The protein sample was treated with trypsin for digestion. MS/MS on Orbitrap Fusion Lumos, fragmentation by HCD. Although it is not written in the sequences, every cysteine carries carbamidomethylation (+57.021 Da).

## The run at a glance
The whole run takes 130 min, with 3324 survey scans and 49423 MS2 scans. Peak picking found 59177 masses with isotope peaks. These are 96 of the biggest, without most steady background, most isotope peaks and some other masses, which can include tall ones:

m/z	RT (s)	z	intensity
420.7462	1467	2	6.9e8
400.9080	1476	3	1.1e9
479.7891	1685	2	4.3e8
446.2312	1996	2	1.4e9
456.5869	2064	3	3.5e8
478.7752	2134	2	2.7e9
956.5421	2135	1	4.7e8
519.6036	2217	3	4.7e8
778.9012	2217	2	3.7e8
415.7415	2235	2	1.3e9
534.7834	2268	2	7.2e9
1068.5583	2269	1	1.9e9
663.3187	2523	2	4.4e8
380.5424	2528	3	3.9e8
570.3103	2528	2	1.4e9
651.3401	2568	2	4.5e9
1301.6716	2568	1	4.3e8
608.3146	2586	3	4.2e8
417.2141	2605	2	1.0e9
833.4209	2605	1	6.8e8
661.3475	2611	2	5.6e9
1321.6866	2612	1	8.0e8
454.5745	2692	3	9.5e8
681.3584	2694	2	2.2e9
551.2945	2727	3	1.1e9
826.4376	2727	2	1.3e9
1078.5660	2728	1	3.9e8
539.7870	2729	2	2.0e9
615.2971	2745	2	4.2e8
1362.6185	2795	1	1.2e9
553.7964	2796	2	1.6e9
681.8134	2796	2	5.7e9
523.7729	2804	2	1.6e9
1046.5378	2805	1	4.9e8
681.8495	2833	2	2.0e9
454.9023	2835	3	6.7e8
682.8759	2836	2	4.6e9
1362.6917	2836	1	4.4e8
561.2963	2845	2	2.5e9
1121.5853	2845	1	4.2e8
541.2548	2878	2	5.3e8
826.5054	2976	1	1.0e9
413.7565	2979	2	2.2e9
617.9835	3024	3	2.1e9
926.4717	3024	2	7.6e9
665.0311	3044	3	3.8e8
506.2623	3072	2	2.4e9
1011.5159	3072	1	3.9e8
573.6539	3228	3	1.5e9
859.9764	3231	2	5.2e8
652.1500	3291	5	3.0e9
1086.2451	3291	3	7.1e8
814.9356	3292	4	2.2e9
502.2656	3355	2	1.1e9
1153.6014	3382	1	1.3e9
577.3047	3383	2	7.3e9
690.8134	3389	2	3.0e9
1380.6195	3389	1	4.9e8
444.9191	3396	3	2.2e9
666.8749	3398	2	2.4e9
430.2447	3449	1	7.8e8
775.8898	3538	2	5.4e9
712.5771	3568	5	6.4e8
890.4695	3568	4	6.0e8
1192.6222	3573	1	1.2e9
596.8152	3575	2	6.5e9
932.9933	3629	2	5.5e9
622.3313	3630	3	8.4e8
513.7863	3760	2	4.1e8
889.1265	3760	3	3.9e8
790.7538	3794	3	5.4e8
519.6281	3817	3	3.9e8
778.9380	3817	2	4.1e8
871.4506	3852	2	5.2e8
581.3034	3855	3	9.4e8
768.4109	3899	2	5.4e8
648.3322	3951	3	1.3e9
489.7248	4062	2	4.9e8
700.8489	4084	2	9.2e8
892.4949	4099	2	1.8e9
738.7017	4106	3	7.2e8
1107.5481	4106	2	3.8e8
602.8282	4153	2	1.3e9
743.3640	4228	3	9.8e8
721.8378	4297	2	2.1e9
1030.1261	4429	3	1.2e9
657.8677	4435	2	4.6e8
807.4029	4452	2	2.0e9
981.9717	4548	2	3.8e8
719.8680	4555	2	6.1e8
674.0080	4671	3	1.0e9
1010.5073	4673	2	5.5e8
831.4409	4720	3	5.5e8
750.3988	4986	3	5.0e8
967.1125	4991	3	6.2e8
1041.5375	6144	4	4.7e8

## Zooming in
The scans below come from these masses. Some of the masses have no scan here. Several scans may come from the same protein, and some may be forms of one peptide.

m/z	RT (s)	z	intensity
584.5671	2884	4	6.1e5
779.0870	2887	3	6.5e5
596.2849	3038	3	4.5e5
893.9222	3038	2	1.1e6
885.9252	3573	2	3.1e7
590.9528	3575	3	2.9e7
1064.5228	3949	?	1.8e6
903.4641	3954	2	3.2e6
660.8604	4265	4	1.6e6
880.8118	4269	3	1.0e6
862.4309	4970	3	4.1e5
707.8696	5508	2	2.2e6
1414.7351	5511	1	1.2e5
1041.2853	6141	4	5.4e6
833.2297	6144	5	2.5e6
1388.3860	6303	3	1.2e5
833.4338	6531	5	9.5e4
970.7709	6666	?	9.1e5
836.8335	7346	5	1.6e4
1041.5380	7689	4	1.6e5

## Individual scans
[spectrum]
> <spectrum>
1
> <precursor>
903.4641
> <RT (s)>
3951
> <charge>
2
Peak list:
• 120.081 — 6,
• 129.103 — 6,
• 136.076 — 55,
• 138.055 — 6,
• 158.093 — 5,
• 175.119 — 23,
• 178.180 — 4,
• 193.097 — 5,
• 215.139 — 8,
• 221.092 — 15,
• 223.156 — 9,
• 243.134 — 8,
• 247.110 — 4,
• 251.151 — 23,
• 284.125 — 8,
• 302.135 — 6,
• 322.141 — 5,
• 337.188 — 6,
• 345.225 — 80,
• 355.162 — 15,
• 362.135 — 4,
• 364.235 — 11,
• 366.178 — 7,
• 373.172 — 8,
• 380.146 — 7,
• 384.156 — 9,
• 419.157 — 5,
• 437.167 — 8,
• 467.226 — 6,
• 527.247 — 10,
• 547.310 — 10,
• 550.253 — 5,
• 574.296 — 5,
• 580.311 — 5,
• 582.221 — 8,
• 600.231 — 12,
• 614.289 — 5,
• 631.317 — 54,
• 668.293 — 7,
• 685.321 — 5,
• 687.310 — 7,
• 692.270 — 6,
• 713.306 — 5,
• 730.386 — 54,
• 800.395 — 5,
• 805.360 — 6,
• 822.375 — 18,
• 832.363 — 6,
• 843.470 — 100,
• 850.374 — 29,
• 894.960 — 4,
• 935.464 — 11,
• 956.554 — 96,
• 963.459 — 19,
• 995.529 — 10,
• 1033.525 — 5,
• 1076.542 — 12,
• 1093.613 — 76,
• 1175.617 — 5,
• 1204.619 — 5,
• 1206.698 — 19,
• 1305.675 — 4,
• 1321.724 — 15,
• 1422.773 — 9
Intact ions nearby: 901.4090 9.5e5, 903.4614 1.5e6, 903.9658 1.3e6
Peak identities: y8 843.47 | y9 956.55 | y3 345.23 | y10 1093.61 | imm Y 136.08 | y7 730.39 | y6 631.32 | b7 850.37 | y1 175.12 | int LH 251.15 | y11 1206.70 | b8 963.46 | a7 822.38 | y12 1321.72 | b2 221.09 | b5 600.23 | b9 1076.54 | a8 935.46 | int LHL 364.24 | y10++ 547.31 | int LH-CO 223.16 | b3 384.16 | y13 1422.77 | b5-H2O 582.22 | int GYTD 437.17 | int YTD 380.15 | int DLH 366.18 | int TDLH 467.23 | b7-H2O 832.36 | a2 193.10 | y5 574.30 | b10 1175.62 | y6-NH3 614.29 | int GYT 322.14 | y1-NH3 158.09 | int YTD-H2O 362.14
Interpretation: YGYTDLHLLVGNDGLR
Reliability: near certain

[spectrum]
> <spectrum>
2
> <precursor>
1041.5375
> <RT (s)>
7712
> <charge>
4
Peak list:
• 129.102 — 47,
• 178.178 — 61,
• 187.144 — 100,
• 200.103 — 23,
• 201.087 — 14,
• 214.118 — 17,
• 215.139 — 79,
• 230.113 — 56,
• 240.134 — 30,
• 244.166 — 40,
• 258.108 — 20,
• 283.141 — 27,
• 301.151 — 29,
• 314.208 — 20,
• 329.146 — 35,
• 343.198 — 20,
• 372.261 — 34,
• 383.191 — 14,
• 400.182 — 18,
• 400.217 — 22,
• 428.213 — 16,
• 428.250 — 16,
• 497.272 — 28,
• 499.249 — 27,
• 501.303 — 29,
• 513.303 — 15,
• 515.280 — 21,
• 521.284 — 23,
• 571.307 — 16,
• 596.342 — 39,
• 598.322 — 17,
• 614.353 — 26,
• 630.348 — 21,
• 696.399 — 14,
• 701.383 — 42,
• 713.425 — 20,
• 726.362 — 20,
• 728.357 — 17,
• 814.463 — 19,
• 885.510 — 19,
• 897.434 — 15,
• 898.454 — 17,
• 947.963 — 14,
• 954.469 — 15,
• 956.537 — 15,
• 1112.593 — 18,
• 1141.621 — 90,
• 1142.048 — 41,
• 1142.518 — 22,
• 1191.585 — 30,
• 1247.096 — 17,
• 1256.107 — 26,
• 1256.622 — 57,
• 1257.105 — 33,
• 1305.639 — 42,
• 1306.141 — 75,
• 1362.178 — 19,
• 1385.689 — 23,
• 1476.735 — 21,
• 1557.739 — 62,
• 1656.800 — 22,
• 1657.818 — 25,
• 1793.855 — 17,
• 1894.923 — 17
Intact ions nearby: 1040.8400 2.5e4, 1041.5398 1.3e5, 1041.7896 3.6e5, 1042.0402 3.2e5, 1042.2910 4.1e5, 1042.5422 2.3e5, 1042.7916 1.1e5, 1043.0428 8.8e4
Peak identities: a2 187.14 | y11 1141.62 | b2 215.14 | y25++ isotope 1306.14 | y15 1557.74 | int TQ 230.11 | y1-H2O 129.10 | y6 701.38 | y25++ 1305.64 | y22++ 1142.05 | y2 244.17 | b6-H2O 596.34 | int AQE 329.15 | y3 372.26 | y23++ 1191.59 | int VNS 301.15 | y4 501.30 | b5-H2O 497.27 | int VNS-H2O 283.14 | y24++ 1256.11 | b6 614.35 | int AQ 200.10 | y13 1385.69 | int VNSV 400.22 | y16 1656.80 | b5 515.28 | y28++ 1476.74 | y5 630.35 | b7 713.43 | int QE 258.11 | int TQI 343.20 | b3 314.21 | y8 885.51 | y7 814.46 | y26++ 1362.18 | b11 1112.59 | int AQEA 400.18 | y24-H2O++ 1247.10 | y17 1793.86 | int VN 214.12 | y18 1894.92 | y11++ 571.31 | int VAQE 428.21 | b4 428.25 | y9 956.54 | y17++ 897.43 | y18++ 947.96 | int EA 201.09 | b7-NH3 696.40
Interpretation: TLVNSVVAQEAVTQIVEVGTMVTHVGDEN(deam)GQAAIAEEKPK
Reliability: near certain

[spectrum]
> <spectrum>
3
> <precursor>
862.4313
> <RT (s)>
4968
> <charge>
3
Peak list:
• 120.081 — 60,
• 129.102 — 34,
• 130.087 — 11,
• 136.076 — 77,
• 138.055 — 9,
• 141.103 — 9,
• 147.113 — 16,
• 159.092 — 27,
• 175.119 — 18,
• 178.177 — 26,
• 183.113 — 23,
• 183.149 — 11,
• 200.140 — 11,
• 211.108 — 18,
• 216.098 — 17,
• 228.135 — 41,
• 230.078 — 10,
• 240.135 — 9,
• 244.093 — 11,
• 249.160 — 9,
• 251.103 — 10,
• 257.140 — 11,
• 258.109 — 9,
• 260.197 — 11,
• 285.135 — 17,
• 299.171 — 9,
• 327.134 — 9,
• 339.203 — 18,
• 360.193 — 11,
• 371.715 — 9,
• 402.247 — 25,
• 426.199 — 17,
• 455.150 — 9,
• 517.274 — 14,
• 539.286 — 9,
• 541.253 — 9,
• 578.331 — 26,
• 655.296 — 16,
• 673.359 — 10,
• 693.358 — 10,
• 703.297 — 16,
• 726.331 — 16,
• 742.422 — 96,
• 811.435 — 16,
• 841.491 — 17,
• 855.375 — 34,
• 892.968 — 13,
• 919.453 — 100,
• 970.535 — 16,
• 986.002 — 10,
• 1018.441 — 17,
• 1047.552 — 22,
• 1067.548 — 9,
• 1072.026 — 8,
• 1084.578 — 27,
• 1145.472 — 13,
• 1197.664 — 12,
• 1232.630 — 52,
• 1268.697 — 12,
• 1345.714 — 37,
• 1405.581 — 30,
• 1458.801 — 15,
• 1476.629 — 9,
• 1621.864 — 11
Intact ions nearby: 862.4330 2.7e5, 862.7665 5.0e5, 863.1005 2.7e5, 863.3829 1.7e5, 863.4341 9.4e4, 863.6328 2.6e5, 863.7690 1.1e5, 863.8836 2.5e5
Peak identities: y9 919.45 | imm Y 136.08 | imm F 120.08 | y12 1232.63 | b2 228.14 | y13 1345.71 | y1-H2O 129.10 | imm W 159.09 | y6 578.33 | y10 1047.55 | b2-NH3 211.11 | b4-NH3 426.20 | int NT 216.10 | y15++ 811.44 | y1 147.11 | y14 1458.80 | y16++ 892.97 | y15 1621.86 | y2 260.20 | a2 200.14 | y1-NH3 130.09 | y13++ 673.36 | y17++ 986.00 | int DGG 230.08 | y7 693.36 | int LGQ 299.17 | int YY 327.13 | y19++ 1072.03
Interpretation: LNTNGDWYYILGQKPEDGGGFLK
Reliability: near certain

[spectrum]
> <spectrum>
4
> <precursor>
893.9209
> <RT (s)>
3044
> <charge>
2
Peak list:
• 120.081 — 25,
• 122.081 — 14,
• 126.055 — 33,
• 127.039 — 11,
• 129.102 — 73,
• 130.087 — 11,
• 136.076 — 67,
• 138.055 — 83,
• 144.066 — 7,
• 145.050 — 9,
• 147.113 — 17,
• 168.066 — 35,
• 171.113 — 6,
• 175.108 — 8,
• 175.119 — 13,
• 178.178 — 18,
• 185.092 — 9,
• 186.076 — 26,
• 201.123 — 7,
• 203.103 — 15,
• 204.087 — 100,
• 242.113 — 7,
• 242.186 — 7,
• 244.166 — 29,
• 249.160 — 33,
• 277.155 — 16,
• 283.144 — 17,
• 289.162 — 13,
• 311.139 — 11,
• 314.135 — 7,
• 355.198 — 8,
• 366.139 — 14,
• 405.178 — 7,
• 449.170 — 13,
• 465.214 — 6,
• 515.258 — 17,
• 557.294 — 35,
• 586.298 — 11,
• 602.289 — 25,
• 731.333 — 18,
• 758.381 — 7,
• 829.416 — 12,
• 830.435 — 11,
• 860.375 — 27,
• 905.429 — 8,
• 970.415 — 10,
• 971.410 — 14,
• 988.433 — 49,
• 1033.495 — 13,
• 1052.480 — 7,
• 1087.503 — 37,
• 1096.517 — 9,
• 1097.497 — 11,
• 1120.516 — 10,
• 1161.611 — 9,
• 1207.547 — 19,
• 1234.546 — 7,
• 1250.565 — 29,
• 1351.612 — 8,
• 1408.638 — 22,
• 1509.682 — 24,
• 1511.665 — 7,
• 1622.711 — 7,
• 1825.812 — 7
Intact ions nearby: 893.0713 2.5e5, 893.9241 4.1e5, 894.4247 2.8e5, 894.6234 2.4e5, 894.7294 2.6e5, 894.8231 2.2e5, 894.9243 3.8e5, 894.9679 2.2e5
Peak identities: imm Y 136.08 | y9 988.43 | y10 1087.50 | a2 249.16 | y11 1250.57 | y8 860.38 | y6 602.29 | y14 1509.68 | y13 1408.64 | y7 731.33 | y5 515.26 | b2 277.16 | y9-NH3 971.41 | y3 289.16 | y1 175.12 | y9-H2O 970.42 | y12 1351.61 | int ESP 314.14
Interpretation: YLTGTYVQEESPEGGR as its M+1 isotope
Reliability: very likely

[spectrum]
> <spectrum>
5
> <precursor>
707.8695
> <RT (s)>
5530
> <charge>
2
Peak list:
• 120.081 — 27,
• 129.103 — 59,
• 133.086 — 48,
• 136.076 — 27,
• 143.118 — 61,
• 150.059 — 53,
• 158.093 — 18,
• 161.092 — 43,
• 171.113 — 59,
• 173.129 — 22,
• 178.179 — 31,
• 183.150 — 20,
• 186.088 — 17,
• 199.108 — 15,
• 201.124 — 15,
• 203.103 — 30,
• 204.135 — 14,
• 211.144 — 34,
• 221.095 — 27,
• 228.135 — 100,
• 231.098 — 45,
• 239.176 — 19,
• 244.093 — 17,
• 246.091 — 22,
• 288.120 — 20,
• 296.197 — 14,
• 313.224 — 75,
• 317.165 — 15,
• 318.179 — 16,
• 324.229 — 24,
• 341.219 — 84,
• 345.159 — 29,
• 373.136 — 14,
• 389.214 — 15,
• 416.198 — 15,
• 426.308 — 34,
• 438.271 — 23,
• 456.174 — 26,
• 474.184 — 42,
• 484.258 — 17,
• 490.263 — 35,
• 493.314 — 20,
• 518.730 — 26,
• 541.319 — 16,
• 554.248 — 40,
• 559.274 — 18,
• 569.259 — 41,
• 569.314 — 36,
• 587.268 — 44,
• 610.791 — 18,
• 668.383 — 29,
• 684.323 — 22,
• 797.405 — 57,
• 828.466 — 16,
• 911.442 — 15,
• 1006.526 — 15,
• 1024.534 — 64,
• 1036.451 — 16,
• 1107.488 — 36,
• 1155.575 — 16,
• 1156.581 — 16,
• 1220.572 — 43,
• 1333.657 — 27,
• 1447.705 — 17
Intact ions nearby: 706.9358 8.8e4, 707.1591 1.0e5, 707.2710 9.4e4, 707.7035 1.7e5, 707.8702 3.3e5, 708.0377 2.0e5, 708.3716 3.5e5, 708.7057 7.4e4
Peak identities: int IGG 228.14 | int IIGG 341.22 | b11 1024.53 | b8 797.41 | b2 231.10 | b6 587.27 | y2 161.09 | b5 474.18 | b6-H2O 569.26 | int PIIGGM 569.31 | a2 203.10 | int GGMV 345.16 | b5-H2O 456.17 | int IPI 324.23 | int PIIGG 438.27 | b7 684.32 | int GGM 246.09 | b3 288.12 | a6 559.27 | int GAD 244.09 | y9 828.47 | b12 isotope 1156.58 | b12 1155.58 | b11-H2O 1006.53 | int EGAD 373.14
Interpretation: TEGADIPIIGGMVAA
Reliability: near certain

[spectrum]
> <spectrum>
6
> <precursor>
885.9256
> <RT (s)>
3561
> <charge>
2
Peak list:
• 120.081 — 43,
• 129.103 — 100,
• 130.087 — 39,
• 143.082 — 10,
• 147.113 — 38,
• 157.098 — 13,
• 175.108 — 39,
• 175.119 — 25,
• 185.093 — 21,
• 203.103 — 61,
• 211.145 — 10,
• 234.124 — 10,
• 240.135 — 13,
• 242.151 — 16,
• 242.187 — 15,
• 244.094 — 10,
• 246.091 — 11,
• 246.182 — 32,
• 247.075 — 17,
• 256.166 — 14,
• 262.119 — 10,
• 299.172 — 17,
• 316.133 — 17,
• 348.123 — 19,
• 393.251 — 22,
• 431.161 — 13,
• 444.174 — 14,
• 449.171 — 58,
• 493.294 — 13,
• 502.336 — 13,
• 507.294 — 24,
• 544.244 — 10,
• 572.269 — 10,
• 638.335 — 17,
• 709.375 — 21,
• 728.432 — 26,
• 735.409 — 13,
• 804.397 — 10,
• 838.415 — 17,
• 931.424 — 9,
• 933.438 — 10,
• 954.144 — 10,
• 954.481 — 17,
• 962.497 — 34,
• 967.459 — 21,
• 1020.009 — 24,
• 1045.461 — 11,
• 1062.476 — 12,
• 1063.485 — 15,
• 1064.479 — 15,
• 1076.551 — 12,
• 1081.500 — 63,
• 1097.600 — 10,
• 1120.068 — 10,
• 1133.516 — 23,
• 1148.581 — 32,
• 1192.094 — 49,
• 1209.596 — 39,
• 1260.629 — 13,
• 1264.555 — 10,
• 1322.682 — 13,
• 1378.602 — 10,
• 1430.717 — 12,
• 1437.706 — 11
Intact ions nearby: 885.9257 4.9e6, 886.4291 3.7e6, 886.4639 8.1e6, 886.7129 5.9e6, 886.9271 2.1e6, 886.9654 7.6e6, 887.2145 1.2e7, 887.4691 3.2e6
Peak identities: y1-H2O 129.10 | y9 1081.50 | b2 203.10 | b4 449.17 | imm F 120.08 | a2 175.11 | y1-NH3 130.09 | y10 1209.60 | y1 147.11 | y2 246.18 | y4 507.29 | b10 1133.52 | y3 393.25 | y6 709.38 | b2-H2O 185.09 | y8 967.46 | int TMD 348.12 | y7 838.42 | int MD 247.08 | b3-H2O 316.13 | y5 638.34 | y9-NH3 1064.48 | y9-H2O 1063.49 | int LK 242.19 | int NEEA 444.17 | y11 1322.68 | b4-H2O 431.16 | b9 1062.48 | y12 1437.71 | int MN 246.09 | b9-NH3 1045.46 | b7 804.40 | b12 1378.60 | b8 933.44 | b5-H2O 544.24 | int NF 262.12 | b11 1264.56 | int NF-CO 234.12 | int NE 244.09
Interpretation: TTMDLKNEEAMNFVK
Reliability: near certain

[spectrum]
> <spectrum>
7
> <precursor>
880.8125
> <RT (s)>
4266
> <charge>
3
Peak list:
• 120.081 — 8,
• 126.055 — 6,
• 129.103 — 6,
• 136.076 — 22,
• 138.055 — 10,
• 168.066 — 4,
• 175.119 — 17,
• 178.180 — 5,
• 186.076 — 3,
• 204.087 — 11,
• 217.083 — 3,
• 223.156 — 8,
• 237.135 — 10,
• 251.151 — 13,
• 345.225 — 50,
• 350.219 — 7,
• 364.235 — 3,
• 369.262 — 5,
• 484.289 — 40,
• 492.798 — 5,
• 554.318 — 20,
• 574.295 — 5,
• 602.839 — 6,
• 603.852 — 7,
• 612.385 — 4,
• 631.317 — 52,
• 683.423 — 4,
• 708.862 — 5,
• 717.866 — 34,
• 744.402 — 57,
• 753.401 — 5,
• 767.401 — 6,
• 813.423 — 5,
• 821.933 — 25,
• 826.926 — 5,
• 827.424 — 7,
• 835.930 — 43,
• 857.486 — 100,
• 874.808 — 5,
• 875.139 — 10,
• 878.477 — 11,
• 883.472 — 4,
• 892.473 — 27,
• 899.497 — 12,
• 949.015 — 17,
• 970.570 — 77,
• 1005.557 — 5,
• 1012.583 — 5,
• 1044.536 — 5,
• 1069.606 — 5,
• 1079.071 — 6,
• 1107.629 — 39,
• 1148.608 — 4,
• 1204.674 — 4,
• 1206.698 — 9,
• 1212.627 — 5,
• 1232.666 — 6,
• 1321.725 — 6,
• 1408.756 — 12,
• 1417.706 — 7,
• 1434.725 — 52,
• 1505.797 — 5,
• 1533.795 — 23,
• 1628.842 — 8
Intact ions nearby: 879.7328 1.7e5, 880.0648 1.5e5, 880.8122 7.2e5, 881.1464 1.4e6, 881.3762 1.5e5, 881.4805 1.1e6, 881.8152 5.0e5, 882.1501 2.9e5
Peak identities: y8 857.49 | y9 970.57 | y7 744.40 | y6 631.32 | b13 1434.73 | y3 345.23 | b15++ 835.93 | b4 484.29 | y10 1107.63 | b13++ 717.87 | b16++ 892.47 | b14 1533.80 | imm Y 136.08 | y10++ 554.32 | y1 175.12 | b17++ 949.02 | int HL 251.15 | b8 899.50 | y13 1408.76 | precursor-NH3+++ 875.14 | int VH 237.14 | y11 1206.70 | y15 1628.84 | int HL-CO 223.16 | int VHL 350.22 | y11++ 603.85 | b15-NH3++ 827.42 | b13-NH3 1417.71 | b14++ 767.40 | y12 1321.73 | b11 1232.67 | y20++ 1079.07 | b15-H2O++ 826.93 | b13-H2O++ 708.86 | b9 1012.58 | b10 1069.61 | a14 1505.80 | precursor-H2O+++ 874.81 | b18++ 1005.56 | b3 369.26 | y5 574.30 | b16-H2O++ 883.47 | a11 1204.67 | b21++ 1148.61 | b5 612.39 | b6 683.42 | int SE 217.08 | int HLL 364.24
Interpretation: RIVDKASELGYSDVHLLLGNDGLR
Reliability: near certain

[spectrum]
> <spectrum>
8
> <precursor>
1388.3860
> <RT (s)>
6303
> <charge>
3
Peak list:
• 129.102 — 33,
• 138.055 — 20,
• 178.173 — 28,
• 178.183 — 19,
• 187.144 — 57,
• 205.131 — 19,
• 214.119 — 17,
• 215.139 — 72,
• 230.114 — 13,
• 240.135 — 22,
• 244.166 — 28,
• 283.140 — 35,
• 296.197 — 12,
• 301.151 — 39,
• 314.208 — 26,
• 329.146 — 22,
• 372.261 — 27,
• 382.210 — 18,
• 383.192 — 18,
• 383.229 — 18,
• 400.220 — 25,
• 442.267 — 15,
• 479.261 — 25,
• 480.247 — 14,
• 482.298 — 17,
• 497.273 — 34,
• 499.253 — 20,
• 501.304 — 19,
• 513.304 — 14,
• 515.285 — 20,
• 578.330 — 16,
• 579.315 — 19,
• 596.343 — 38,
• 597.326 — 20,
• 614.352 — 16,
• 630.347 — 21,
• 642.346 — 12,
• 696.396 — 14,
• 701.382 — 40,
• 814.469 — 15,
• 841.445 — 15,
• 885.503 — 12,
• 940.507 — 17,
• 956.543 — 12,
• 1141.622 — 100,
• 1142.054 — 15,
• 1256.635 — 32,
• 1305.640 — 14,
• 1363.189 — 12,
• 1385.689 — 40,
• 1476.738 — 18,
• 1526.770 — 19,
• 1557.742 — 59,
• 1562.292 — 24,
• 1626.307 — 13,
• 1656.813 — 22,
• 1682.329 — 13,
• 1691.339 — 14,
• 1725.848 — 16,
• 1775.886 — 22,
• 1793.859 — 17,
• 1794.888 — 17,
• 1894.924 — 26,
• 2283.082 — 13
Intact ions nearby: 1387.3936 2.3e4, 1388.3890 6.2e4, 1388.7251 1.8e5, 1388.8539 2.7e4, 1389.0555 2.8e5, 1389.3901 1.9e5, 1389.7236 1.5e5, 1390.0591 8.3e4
Same neutral mass as scan 2, in a different charge state, but 23 min earlier. Recurring here: scan 2's y13, y15, y16, y17, y18, y22++, y25++ and y28++.
Peak identities: y11 1141.62 | b2 215.14 | y15 1557.74 | a2 187.14 | y6 701.38 | y13 1385.69 | int VNS 301.15 | b6-H2O 596.34 | int VNS-H2O 283.14 | b5-H2O 497.27 | y1-H2O 129.10 | y2 244.17 | y3 372.26 | y18 1894.92 | b3 314.21 | int VNSV 400.22 | y16 1656.81 | int AQE 329.15 | y5 630.35 | b5 515.29 | b6-NH3 597.33 | y4 501.30 | y28++ 1476.74 | y17 1793.86 | int VN 214.12 | b6 614.35 | y33++ 1725.85 | y7 814.47 | int VTQI 442.27 | y22++ 1142.05 | y25++ 1305.64 | b7-NH3 696.40 | int TQ 230.11 | y22 2283.08 | y31++ 1626.31 | b3-H2O 296.20 | y8 885.50 | y9 956.54
Interpretation: TLVNSVVAQEAVTQIVEVGTMVTHVGDEN(deam)GQAAIAEEKPK
Reliability: near certain

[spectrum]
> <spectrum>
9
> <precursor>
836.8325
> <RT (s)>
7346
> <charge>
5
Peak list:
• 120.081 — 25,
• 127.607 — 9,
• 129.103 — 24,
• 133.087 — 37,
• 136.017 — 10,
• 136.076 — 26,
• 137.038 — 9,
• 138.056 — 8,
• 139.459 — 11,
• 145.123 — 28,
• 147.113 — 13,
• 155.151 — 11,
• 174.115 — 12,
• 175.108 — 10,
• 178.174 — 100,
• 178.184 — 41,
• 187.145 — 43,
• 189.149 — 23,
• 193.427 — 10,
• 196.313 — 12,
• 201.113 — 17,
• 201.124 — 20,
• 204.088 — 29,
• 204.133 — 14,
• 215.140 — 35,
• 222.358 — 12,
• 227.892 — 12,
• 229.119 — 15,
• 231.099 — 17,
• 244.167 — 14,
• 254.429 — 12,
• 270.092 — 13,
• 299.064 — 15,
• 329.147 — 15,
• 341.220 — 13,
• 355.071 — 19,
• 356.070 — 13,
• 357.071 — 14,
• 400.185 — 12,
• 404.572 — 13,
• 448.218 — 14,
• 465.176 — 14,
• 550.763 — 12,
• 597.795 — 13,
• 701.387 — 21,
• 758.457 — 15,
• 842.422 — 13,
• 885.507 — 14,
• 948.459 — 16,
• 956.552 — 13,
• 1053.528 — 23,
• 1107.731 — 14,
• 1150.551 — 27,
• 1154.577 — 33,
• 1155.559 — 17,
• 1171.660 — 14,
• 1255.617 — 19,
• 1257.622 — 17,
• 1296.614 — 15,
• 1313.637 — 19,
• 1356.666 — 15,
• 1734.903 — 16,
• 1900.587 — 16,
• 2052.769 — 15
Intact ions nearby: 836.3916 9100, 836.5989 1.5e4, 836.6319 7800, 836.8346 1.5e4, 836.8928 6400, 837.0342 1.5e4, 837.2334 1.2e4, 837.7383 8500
Peak identities: a2 187.15 | b2 215.14 | y1-H2O 129.10 | y6 701.39 | y25++ 1313.64 | y8 885.51 | y2 244.17 | y1 147.11 | y9 956.55
Interpretation: TLVNSVVAQEAVTQIVEVGTM(ox)VTHVGDEN(deam)GQAAIAEEKPK as its M+1 isotope
Reliability: long shot
Other contenders: TLVNSVVAQEAVTQIVEVGTM(ox)VTHVGDEN(deam)GQ(deam)AAIAEEKPK (long shot)

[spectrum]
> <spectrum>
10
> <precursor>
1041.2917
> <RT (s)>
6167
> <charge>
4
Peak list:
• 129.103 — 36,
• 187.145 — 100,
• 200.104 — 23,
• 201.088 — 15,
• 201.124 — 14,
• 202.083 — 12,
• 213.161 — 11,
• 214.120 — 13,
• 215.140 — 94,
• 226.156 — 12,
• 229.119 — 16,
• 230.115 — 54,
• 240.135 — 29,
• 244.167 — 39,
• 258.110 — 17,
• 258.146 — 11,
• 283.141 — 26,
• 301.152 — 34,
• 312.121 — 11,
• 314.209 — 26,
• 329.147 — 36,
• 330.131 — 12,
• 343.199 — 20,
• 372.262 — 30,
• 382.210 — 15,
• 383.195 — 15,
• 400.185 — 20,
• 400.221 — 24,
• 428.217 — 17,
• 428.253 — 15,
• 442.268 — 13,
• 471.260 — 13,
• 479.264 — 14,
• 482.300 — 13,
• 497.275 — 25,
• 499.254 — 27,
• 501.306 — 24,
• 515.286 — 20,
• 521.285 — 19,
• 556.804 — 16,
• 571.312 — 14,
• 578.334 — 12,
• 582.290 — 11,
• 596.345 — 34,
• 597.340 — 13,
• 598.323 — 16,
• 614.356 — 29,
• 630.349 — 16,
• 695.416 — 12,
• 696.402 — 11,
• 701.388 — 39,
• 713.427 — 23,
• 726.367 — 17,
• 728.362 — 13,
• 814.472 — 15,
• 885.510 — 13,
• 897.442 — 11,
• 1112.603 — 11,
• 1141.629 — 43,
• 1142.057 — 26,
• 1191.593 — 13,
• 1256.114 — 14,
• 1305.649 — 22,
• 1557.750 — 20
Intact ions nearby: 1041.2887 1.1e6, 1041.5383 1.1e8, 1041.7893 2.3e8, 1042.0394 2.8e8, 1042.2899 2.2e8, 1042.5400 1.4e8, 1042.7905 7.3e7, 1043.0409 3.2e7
Against scan 2, the neutral mass is about 0.98 Da lighter. Shared peaks include scan 2's y3, y4, y5, y6, y7, y8, y11 and y11++.
Peak identities: a2 187.15 | b2 215.14 | int TQ 230.12 | y11 1141.63 | y2 244.17 | y6 701.39 | int AQE 329.15 | y1-H2O 129.10 | b6-H2O 596.35 | int VNS 301.15 | y3 372.26 | int EK-H2O 240.14 | b6 614.36 | int VNS-H2O 283.14 | b3 314.21 | b5-H2O 497.28 | int VNSV 400.22 | y4 501.31 | b7 713.43 | int AQ 200.10 | int TQI 343.20 | b5 515.29 | int AQEA 400.19 | int VAQE 428.22 | int QE 258.11 | y5 630.35 | int VE 229.12 | y7 814.47 | int EA 201.09 | b4 428.25 | int VT 201.12 | y11++ 571.31 | int VTQI 442.27 | int VN 214.12 | y8 885.51 | y2-H2O 226.16 | int AEE 330.13 | int NS 202.08 | b7-H2O 695.42 | int EK 258.15 | b7-NH3 696.40 | b11 1112.60 | int AEE-H2O 312.12 | int LV 213.16
Interpretation: TLVNSVVAQEAVTQIVEVGTMVTHVGDENGQAAIAEEKPK
Reliability: very likely

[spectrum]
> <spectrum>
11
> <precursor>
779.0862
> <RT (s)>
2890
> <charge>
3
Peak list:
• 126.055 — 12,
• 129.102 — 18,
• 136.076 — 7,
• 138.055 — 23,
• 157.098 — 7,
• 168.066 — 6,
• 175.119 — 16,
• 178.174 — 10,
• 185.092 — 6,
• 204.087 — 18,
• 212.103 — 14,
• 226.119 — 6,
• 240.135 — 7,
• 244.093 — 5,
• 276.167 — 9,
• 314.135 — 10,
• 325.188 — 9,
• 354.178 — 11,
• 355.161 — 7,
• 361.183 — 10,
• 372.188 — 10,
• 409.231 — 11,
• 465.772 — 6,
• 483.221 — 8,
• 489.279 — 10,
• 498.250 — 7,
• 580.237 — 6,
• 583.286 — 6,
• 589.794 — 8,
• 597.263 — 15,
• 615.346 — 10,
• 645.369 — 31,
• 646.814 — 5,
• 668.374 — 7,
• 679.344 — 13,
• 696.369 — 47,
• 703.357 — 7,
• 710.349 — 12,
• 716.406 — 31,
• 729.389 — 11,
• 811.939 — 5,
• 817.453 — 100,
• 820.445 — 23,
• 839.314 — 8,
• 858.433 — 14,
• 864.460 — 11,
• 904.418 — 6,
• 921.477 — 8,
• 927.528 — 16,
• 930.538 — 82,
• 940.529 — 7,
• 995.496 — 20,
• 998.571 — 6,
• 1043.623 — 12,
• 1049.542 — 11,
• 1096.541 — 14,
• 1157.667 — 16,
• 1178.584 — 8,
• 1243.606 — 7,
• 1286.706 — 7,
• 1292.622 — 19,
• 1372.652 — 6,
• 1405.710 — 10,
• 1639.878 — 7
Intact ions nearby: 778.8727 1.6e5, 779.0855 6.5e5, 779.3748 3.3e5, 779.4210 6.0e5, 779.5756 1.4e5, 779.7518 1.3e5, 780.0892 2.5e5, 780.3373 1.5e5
Peak identities: y8 817.45 | y9 930.54 | b6 696.37 | y7 716.41 | y6 645.37 | y16++ 820.45 | b12 1292.62 | int GV-CO 129.10 | y11 1157.67 | y1 175.12 | int PAGQEN 597.26 | int NP 212.10 | b6-NH3 679.34 | y10 1043.62 | b3-H2O 354.18 | y8++ 409.23 | b10 1049.54 | b8 864.46 | y4 489.28 | b3 372.19 | y3 361.18 | b13 1405.71 | int PNL 325.19 | int PAGQE 483.22 | b9 921.48 | b11 1178.58 | b11++ 589.79 | b13++ 703.36 | b3-NH3 355.16 | y12 1286.71 | a6 668.37 | y16 1639.88 | b2-H2O 240.14 | int GV 157.10 | y9++ 465.77 | b4-H2O++ 226.12 | b5 583.29 | b12++ 646.81 | int EN 244.09
Interpretation: KENPNLPAGQENIITAGVKGER
Reliability: near certain

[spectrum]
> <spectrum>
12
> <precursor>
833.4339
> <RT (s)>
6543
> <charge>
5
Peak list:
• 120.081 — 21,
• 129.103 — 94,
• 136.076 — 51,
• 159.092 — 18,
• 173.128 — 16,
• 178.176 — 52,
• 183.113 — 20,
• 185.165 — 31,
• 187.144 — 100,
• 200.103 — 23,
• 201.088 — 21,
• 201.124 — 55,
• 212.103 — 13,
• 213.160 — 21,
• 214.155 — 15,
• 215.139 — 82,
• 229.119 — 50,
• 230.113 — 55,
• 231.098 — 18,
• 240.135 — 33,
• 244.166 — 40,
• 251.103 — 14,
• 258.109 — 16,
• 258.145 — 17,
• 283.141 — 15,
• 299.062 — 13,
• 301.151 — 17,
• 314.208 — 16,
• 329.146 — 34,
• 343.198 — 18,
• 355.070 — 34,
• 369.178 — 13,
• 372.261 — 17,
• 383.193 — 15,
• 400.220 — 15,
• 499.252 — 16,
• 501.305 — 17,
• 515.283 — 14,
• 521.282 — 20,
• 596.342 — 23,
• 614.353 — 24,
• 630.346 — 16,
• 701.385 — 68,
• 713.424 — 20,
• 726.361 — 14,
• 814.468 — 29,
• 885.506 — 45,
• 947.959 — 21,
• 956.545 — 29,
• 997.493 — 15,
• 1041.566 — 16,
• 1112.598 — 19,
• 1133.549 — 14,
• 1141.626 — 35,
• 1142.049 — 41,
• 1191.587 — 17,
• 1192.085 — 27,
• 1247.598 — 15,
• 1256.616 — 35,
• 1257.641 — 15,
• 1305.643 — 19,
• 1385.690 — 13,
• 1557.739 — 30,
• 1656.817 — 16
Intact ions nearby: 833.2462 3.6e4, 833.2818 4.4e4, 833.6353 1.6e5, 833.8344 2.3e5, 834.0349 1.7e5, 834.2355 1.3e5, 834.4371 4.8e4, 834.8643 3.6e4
Same neutral mass as scan 8, at another charge, but 4 min later. Shared peaks include scan 8's y8, y9, y11, y13, y15, y16, y22++ and y25++.
Peak identities: a2 187.14 | y1-H2O 129.10 | b2 215.14 | y6 701.39 | int TQ 230.11 | int VT 201.12 | int VE 229.12 | y8 885.51 | y22++ 1142.05 | y2 244.17 | y11 1141.63 | int AQE 329.15 | int EK-H2O 240.14 | int LV-CO 185.17 | y15 1557.74 | y9 956.55 | y7 814.47 | y23++ isotope 1192.09 | b6 614.35 | b6-H2O 596.34 | int AQ 200.10 | y18++ 947.96 | int EA 201.09 | int LV 213.16 | b7 713.42 | int VT-H2O 183.11 | b11 1112.60 | y25++ 1305.64 | int TQI 343.20 | y4 501.31 | int VNS 301.15 | y3 372.26 | y23++ 1191.59 | int EK 258.15 | b3 314.21 | b10 1041.57 | int QE 258.11 | y5 630.35 | int VT-CO 173.13 | y16 1656.82 | y24-NH3++ 1247.60 | y19++ 997.49 | int VNSV 400.22 | int VNS-H2O 283.14 | y22-NH3++ 1133.55 | b5 515.28 | int TQ-H2O 212.10 | y13 1385.69
Interpretation: TLVNSVVAQEAVTQIVEVGTMVTHVGDEN(deam)GQAAIAEEKPK
Reliability: very likely

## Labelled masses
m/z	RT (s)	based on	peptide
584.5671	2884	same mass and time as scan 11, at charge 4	KENPNLPAGQENIITAGVKGER
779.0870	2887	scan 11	KENPNLPAGQENIITAGVKGER
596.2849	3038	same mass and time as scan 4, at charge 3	YLTGTYVQEESPEGGR as its M+1 isotope
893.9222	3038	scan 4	YLTGTYVQEESPEGGR as its M+1 isotope
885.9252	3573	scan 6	TTMDLKNEEAMNFVK
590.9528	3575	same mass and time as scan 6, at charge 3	TTMDLKNEEAMNFVK
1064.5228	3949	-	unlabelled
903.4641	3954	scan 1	YGYTDLHLLVGNDGLR
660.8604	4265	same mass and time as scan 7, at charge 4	RIVDKASELGYSDVHLLLGNDGLR
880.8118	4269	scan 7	RIVDKASELGYSDVHLLLGNDGLR
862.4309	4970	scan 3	LNTNGDWYYILGQKPEDGGGFLK
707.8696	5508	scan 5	TEGADIPIIGGMVAA
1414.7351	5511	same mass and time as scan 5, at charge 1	TEGADIPIIGGMVAA
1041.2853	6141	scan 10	TLVNSVVAQEAVTQIVEVGTMVTHVGDENGQAAIAEEKPK
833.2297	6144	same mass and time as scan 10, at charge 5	TLVNSVVAQEAVTQIVEVGTMVTHVGDENGQAAIAEEKPK
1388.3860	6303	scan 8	TLVNSVVAQEAVTQIVEVGTMVTHVGDEN(deam)GQAAIAEEKPK
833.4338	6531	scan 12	TLVNSVVAQEAVTQIVEVGTMVTHVGDEN(deam)GQAAIAEEKPK
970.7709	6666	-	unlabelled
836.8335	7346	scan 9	TLVNSVVAQEAVTQIVEVGTM(ox)VTHVGDEN(deam)GQAAIAEEKPK as its M+1 isotope (only a guess)
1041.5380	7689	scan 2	TLVNSVVAQEAVTQIVEVGTMVTHVGDEN(deam)GQAAIAEEKPK